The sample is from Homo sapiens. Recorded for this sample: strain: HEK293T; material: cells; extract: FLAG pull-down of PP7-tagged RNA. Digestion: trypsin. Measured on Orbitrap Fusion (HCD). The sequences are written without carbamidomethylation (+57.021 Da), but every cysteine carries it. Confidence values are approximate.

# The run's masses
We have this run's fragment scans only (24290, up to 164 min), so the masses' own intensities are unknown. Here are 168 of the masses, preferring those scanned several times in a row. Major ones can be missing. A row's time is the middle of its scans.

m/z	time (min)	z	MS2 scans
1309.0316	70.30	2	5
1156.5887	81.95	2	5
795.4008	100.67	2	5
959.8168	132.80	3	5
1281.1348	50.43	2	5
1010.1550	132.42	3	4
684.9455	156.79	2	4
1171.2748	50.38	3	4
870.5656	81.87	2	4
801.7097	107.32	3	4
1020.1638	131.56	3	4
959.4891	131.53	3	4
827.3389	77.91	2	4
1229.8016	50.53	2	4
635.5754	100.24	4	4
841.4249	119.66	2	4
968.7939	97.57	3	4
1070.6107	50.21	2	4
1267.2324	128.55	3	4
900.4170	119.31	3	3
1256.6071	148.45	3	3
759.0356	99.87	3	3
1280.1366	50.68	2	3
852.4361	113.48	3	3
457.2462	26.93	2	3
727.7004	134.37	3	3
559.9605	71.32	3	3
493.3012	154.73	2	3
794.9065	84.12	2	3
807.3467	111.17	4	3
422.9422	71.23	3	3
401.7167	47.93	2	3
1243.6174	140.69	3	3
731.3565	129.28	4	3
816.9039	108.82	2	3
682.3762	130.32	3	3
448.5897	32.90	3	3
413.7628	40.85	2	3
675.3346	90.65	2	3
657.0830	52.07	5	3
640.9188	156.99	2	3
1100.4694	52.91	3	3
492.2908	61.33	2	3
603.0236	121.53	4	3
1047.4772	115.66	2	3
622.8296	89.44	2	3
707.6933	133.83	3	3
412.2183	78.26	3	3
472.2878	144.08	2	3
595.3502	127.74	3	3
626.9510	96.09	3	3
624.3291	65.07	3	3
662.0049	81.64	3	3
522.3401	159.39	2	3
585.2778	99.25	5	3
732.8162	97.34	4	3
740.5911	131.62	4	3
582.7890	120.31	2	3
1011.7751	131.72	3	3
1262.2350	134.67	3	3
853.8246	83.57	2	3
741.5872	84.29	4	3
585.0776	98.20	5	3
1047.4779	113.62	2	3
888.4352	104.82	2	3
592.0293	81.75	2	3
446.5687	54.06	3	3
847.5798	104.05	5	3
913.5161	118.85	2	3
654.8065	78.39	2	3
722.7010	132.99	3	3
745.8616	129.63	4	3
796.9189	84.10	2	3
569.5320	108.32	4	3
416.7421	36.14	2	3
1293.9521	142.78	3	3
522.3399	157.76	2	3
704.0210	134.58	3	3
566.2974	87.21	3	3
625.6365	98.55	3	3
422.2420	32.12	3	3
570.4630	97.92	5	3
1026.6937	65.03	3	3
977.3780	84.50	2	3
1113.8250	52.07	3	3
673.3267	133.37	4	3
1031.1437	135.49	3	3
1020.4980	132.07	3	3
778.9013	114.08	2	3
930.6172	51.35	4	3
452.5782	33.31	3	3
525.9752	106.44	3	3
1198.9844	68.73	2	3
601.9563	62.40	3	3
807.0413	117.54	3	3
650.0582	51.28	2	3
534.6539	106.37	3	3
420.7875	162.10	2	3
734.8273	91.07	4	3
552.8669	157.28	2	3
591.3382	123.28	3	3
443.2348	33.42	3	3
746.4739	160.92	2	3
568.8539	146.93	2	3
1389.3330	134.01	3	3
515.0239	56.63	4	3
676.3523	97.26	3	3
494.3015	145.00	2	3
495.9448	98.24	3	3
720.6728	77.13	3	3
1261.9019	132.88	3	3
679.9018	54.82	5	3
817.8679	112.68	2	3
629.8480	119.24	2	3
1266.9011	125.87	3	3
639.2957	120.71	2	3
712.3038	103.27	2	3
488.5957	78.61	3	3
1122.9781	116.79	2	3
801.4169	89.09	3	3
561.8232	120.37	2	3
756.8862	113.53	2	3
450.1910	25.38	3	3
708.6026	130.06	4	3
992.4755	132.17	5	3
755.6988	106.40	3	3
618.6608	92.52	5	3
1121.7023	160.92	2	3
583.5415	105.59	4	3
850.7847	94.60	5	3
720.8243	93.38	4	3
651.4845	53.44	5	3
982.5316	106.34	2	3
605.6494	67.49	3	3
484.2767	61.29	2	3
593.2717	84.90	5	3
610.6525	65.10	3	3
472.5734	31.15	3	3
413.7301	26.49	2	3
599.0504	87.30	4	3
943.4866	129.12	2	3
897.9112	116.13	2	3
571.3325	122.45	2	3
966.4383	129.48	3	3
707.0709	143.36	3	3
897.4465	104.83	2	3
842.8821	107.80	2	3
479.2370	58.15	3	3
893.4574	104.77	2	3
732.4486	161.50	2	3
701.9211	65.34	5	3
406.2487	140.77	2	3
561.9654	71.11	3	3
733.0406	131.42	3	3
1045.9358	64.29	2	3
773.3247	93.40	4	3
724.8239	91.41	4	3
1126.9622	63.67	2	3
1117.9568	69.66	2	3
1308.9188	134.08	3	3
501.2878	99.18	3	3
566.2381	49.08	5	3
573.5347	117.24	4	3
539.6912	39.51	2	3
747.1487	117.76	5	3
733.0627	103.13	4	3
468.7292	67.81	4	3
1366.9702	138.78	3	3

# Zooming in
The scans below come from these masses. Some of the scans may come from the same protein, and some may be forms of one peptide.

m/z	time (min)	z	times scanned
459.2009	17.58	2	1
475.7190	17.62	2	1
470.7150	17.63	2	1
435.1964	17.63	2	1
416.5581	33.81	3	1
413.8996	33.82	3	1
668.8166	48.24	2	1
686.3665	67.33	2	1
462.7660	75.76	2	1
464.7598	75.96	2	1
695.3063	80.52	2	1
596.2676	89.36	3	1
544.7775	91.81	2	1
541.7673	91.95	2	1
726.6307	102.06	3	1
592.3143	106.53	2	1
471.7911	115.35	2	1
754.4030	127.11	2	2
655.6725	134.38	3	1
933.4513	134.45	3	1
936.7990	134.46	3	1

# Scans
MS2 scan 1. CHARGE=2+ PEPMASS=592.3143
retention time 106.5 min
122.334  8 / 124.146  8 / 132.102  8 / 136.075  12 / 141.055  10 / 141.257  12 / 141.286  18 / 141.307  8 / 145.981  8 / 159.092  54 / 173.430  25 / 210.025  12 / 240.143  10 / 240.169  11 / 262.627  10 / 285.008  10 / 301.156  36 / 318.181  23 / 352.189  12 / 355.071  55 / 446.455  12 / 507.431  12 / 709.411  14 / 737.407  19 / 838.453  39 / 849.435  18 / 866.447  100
Assigned peaks: 318.181 (b3 +VAF), 866.447 (b8), 301.156 (y3-NH3), 849.435 (b8-NH3), 838.453 (a8)
Top candidate: VAFFGRTSNGK
Estimated probability: 60%

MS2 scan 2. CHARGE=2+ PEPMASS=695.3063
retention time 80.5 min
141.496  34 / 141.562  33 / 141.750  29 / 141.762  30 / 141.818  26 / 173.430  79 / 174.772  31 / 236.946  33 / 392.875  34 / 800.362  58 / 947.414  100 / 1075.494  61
Assigned peaks: 800.362 (y6), 947.414 (y7 +F), 1075.494 (y8 +Q)
Top candidate: GGAEQFMEETER(+6.02)
Estimated probability: 90%

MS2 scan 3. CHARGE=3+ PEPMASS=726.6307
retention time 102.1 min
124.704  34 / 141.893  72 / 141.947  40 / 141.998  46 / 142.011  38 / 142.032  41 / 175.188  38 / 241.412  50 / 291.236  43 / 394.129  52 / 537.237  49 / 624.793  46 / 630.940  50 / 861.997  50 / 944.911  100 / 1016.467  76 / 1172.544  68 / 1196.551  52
Assigned peaks: 1016.467 (y8), 1172.544 (y10 +GV), 944.911 (y17++)
Top candidate: ECPSDECGAGVFMASHFDR(+6.02)
Estimated probability: 40%

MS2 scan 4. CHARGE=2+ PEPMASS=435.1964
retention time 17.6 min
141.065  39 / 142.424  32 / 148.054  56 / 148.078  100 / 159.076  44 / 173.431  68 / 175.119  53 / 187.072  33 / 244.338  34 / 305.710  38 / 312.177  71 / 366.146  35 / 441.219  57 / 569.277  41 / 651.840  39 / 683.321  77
Assigned peaks: 175.119 (y1 +R), 312.177 (y2 +H), 441.219 (y3 +E), 569.277 (y4 +Q), 683.321 (y5 +N), 187.072 (b2 +GE), 159.076 (a2)
Top candidate: GENQEHR
Estimated probability: 99%

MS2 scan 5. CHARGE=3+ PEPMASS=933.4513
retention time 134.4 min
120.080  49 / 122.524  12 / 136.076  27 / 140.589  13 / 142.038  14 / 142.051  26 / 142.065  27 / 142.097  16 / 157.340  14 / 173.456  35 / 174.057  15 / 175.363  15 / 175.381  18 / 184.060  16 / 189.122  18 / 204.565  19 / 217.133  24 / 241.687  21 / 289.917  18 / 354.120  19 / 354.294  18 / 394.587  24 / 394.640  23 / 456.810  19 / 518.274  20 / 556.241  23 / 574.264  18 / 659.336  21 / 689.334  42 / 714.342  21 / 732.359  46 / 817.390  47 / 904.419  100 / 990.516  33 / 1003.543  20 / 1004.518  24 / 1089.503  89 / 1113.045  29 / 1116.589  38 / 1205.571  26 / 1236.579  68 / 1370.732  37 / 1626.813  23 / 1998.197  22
Assigned peaks: 518.274 (y4), 689.334 (y6 +GN), 817.390 (y8 +GA), 904.419 (y9 +S), 1089.503 (y11 +GQ), 1236.579 (y12 +F), 1113.045 (y20++), 1205.571 (y22++ +GQ), 574.264 (b6), 990.516 (b9 +IFR), 732.359 (b13++), 556.241 (b6-H2O), 120.080 (imm. F)
Top candidate: SGPFGQIFRPDNFVFGQSGAGNNWAK
Estimated probability: 90%

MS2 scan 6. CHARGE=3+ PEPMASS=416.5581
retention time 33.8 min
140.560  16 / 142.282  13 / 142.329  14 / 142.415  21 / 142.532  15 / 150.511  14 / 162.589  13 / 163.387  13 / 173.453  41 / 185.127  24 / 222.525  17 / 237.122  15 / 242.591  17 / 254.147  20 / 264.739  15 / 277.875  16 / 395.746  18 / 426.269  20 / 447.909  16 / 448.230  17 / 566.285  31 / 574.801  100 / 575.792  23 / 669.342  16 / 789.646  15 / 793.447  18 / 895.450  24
Assigned peaks: 185.127 (y1 +R(+10.01)), 426.269 (y3 +QL), 895.450 (y7), 448.230 (y7++), 574.801 (y9++ +SR(+10.01)), 566.285 (y9-NH3++)
Top candidate: VSR(+10.01)PENEQLR(+10.01)
Estimated probability: 50%

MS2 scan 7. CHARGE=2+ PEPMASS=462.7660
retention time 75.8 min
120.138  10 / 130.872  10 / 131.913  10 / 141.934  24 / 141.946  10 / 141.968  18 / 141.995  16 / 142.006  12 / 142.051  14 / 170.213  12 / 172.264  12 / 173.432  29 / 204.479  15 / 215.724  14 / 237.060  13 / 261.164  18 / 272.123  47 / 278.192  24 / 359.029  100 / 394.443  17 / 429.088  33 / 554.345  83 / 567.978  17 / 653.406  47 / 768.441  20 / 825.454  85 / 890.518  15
Assigned peaks: 278.192 (y2 +PR(+6.02)), 554.345 (y4 +YI), 653.406 (y5 +V), 768.441 (y6 +D), 825.454 (y7 +G), 272.123 (b3 +VGD), 261.164 (y2-NH3)
Top candidate: VGDVYIPR(+6.02)
Estimated probability: 99%

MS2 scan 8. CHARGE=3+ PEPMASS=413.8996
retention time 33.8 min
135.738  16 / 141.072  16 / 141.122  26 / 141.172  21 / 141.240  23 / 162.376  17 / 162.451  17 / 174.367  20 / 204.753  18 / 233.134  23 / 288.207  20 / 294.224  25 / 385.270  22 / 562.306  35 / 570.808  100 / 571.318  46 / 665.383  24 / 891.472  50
Assigned peaks: 294.224 (y2 +LR(+6.02)), 891.472 (y7), 570.808 (y9++ +SR(+6.02)), 562.306 (y9-NH3++)
Top candidate: VSR(+6.02)PENEQLR(+6.02)
Estimated probability: 30%

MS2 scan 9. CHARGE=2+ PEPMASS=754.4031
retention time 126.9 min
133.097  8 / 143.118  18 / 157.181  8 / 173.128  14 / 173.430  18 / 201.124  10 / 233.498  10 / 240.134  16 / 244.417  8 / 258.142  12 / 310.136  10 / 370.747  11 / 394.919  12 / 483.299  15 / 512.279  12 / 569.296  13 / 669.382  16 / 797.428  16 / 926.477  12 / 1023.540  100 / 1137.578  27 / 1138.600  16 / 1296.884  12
Assigned peaks: 797.428 (b7), 926.477 (b8 +E), 1023.540 (b9 +P), 512.279 (b9++), 1137.578 (b10 +N), 569.296 (b10++)
Top candidate: NQREGVLEPNPVR
Estimated probability: 90%

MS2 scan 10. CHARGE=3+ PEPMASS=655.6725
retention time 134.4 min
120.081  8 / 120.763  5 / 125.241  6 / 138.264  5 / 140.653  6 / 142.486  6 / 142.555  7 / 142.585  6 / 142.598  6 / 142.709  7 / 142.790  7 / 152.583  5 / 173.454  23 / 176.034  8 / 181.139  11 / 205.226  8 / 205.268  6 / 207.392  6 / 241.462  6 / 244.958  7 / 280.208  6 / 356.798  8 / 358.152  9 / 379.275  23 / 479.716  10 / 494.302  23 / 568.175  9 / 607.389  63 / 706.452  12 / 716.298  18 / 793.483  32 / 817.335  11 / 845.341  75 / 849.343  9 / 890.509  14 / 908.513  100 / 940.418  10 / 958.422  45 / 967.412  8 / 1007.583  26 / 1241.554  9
Assigned peaks: 181.139 (y1 +R(+6.02)), 280.208 (y2 +V), 379.275 (y3 +V), 494.302 (y4 +D), 607.389 (y5 +L), 706.452 (y6 +V), 793.483 (y7 +S), 908.513 (y8 +D), 1007.583 (y9 +V), 358.152 (b3 +GHY), 716.298 (b7), 845.341 (b8 +E), 958.422 (b9 +L), 479.716 (b9++), 890.509 (y8-H2O), 940.418 (b9-H2O)
Top candidate: GHYTEGAELVDSVLDVVR(+6.02)
Estimated probability: 99%

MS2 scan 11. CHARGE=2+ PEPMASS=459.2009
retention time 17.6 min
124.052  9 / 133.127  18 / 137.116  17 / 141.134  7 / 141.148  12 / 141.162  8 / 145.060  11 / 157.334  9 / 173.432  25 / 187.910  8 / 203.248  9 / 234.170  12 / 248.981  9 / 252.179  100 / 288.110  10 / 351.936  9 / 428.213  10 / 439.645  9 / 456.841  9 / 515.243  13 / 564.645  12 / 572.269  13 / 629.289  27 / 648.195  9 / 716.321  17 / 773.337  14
Assigned peaks: 428.213 (y4), 515.243 (y5 +S), 572.269 (y6 +G), 629.289 (y7 +G), 716.321 (y8 +S), 773.337 (y9 +G), 145.060 (b2 +SG)
Top candidate: SGGSGGSGGER(+10.01)
Estimated probability: 99%

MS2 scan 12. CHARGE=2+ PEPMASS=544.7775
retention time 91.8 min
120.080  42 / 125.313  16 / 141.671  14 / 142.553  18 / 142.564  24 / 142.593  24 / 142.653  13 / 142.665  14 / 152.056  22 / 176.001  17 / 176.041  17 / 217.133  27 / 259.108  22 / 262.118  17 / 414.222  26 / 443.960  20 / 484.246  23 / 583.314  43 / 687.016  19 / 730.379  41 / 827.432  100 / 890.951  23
Assigned peaks: 484.246 (y4), 583.314 (y5 +V), 730.379 (y6 +F), 827.432 (y7 +P), 414.222 (y7++), 262.118 (b2 +FN), 120.080 (imm. F)
Top candidate: FNPFVTSDR(+6.02)
Estimated probability: 99%

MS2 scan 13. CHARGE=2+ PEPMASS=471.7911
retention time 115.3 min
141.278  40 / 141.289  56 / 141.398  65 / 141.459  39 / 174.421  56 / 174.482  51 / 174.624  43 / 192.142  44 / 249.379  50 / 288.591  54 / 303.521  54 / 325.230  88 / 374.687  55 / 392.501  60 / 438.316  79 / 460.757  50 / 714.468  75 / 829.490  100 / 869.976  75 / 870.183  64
Assigned peaks: 325.230 (y3 +GLK(+8.01)), 438.316 (y4 +L), 714.468 (y6 +YI), 829.490 (y7 +D)
Top candidate: LDYILGLK(+8.01)
Estimated probability: 99%

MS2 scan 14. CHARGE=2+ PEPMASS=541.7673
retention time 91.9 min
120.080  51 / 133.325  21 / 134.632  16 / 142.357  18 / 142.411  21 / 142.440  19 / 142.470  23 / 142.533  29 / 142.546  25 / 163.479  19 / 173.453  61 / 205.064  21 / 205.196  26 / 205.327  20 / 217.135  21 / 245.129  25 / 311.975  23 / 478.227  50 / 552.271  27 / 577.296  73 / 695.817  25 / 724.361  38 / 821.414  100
Compared with scan 12, this peptide measures about 6.02 Da lighter. Moved by the same mass: that scan's y4 to 478.227, y5 to 577.296, y6 to 724.361, y7 to 821.414.
Assigned peaks: 478.227 (y4), 577.296 (y5 +V), 724.361 (y6 +F), 821.414 (y7 +P), 217.135 (internal-PF-CO), 245.129 (internal-PF), 120.080 (imm. F)
Top candidate: FNPFVTSDR
Estimated probability: 99%

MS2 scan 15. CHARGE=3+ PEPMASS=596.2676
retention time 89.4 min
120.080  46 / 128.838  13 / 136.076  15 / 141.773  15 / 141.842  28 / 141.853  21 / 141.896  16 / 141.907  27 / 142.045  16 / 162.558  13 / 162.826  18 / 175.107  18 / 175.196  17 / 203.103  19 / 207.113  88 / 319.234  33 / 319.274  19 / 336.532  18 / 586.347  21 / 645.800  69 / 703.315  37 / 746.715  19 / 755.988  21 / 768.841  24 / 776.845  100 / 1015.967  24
Assigned peaks: 586.347 (y4), 645.800 (y10++), 703.315 (y11++ +D), 776.845 (y12++ +F), 207.113 (a2), 120.080 (imm. F)
Top candidate: SFFDNISCDDNR(+6.02)ER(+6.02)
Estimated probability: 85%

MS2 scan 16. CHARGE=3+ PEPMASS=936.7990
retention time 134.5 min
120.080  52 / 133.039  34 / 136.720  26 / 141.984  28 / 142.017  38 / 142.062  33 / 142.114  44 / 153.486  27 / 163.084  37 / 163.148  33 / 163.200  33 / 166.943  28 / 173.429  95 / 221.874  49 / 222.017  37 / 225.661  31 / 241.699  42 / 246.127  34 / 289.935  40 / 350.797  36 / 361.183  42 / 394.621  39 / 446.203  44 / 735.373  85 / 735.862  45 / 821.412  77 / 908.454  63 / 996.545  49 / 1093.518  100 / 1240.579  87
Assigned peaks: 821.412 (y8), 908.454 (y9 +S), 1093.518 (y11 +GQ), 1240.579 (y12 +F), 446.203 (b5), 996.545 (b9), 735.373 (b13++), 120.080 (imm. F)
Top candidate: SGPFGQIFR(+6.02)PDNFVFGQSGAGNNWAK(+4.03)
Estimated probability: 85%

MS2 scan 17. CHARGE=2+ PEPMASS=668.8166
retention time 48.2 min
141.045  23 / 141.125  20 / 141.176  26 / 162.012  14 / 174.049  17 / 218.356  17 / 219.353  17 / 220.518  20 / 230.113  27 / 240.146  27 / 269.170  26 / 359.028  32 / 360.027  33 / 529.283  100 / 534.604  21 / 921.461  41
Assigned peaks: 269.170 (y2 +NK(+8.01)), 529.283 (y4 +PY), 921.461 (y7 +TYQ)
Top candidate: ADTQTYQPYNK(+8.01)
Estimated probability: 75%

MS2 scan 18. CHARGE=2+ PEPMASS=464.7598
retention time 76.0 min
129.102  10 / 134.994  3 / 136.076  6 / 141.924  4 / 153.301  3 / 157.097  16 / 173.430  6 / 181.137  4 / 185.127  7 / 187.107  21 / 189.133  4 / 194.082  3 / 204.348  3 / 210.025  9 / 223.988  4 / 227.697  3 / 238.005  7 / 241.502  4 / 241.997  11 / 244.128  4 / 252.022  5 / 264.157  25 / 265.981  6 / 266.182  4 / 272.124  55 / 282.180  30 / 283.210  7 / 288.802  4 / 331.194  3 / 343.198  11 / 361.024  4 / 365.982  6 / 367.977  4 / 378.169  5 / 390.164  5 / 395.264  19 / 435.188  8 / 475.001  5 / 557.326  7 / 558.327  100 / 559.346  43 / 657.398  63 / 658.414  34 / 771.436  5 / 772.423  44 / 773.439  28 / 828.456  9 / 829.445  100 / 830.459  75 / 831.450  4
Against scan 7, this peptide measures about 3.99 Da heavier. Recurring here: that scan's b3. Moved by the same mass: that scan's y2 to 282.180, y4 to 558.327, y5 to 657.398, y6 to 772.423, y7 to 829.445.
Assigned peaks: 185.127 (y1 +R(+10.01)), 282.180 (y2 +P), 395.264 (y3 +I), 558.327 (y4 +Y), 657.398 (y5 +V), 772.423 (y6 +D), 829.445 (y7 +G), 157.097 (b2 +VG), 272.124 (b3 +D), 129.102 (a2), 244.128 (a3), 378.169 (internal-DVY), 435.188 (internal-GDVY), 136.076 (imm. Y)
Top candidate: VGDVYIPR(+10.01)
Estimated probability: 99%

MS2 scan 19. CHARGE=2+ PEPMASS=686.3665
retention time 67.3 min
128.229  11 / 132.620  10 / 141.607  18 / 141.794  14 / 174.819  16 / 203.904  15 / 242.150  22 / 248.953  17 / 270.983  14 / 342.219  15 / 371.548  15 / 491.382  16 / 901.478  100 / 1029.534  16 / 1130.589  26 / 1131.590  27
Assigned peaks: 901.478 (y8), 1029.534 (y9 +Q), 1130.589 (y10 +T), 242.150 (b2 +IQ), 1131.590 (y10 iso1)
Top candidate: IQTQPGYANTLR(+10.01)
Estimated probability: 90%

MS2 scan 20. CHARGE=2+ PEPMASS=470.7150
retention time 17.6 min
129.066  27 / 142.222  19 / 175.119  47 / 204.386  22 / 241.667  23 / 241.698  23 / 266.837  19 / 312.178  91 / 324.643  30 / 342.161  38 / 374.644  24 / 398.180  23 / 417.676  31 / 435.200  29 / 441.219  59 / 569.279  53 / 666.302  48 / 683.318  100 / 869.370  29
Relative to scan 4, this peptide measures about 71.04 Da heavier. The peaks in common include scan 4's y1, y2, y3, y4 and y5.
Assigned peaks: 175.119 (y1 +R), 312.178 (y2 +H), 441.219 (y3 +E), 569.279 (y4 +Q), 683.318 (y5 +N), 342.161 (y5++), 869.370 (y7 +GE), 435.200 (y7++), 129.066 (b2 +AG), 666.302 (y5-NH3), 398.180 (y6-NH3++)
Top candidate: AGENQEHR
Estimated probability: 99%

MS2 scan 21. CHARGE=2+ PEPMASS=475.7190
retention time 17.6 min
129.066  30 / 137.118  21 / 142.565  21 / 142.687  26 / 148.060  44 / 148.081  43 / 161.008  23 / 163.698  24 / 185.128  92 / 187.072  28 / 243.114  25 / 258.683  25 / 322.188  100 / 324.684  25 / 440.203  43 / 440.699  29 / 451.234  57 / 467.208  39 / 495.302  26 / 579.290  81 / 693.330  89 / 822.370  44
Relative to scan 20, the neutral mass is about 10.01 Da heavier. Recurring here: that scan's b2. Moved by the same mass: scan 20's y1 to 185.128, y2 to 322.188, y3 to 451.234, y4 to 579.290, y5 to 693.330.
Assigned peaks: 185.128 (y1 +R(+10.01)), 322.188 (y2 +H), 451.234 (y3 +E), 579.290 (y4 +Q), 693.330 (y5 +N), 822.370 (y6 +E), 440.203 (y7++ +G), 129.066 (b2 +AG), 467.208 (parent-NH3++), 187.072 (internal-GE)
Top candidate: AGENQEHR(+10.01)
Estimated probability: 99%

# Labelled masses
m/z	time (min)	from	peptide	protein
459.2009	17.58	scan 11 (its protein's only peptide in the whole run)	SGGSGGSGGER(+10.01)	SART1 (rests on one peptide)
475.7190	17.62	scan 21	AGENQEHR(+10.01)	LSM14A
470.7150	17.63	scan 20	AGENQEHR	LSM14A
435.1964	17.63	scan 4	GENQEHR	LSM14A
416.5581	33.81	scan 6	VSR(+10.01)PENEQLR(+10.01) (uncertain)	LSM14A, if the peptide is right
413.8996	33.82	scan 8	VSR(+6.02)PENEQLR(+6.02) (only a guess)	LSM14A, if the peptide is right
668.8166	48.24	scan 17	ADTQTYQPYNK(+8.01) (uncertain)	ERH, if the peptide is right
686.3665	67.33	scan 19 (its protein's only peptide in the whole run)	IQTQPGYANTLR(+10.01)	SLC25A3 (rests on one peptide)
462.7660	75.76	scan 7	VGDVYIPR(+6.02)	SRSF2 (or a close relative)
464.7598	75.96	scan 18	VGDVYIPR(+10.01)	SRSF2 (or a close relative)
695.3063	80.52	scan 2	GGAEQFMEETER(+6.02)	CCT7
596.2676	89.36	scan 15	SFFDNISCDDNR(+6.02)ER(+6.02)	LSM14A
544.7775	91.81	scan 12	FNPFVTSDR(+6.02)	RPL26 (or a close relative)
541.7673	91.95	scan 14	FNPFVTSDR	RPL26 (or a close relative)
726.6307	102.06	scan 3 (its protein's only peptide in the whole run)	ECPSDECGAGVFMASHFDR(+6.02) (only a guess)	RPS27A, if the peptide is right (rests on one peptide)
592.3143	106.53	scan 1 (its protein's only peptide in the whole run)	VAFFGRTSNGK (uncertain)	MFN2, if the peptide is right (rests on one peptide)
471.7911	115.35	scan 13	LDYILGLK(+8.01)	RPS9
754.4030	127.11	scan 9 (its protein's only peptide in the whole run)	NQREGVLEPNPVR	CCDC9 (rests on one peptide)
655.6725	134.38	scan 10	GHYTEGAELVDSVLDVVR(+6.02)	TUBB (or a close relative)
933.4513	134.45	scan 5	SGPFGQIFRPDNFVFGQSGAGNNWAK	TUBB (or a close relative)
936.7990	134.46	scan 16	SGPFGQIFR(+6.02)PDNFVFGQSGAGNNWAK(+4.03)	TUBB (or a close relative)

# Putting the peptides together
- Scans 4, 15, 20 and 21: 3 peptides of Protein LSM14 homolog A (LSM14A, Q8ND56). These scans cover residues 230-237 and 368-381 of its 463 residues. Scans 6 and 8 may belong here too.
- Scans 5, 10 and 16: 2 peptides of Tubulin beta chain (TUBB, P07437). These scans cover residues 78-121 of its 444 residues. Each could also come from a close relative.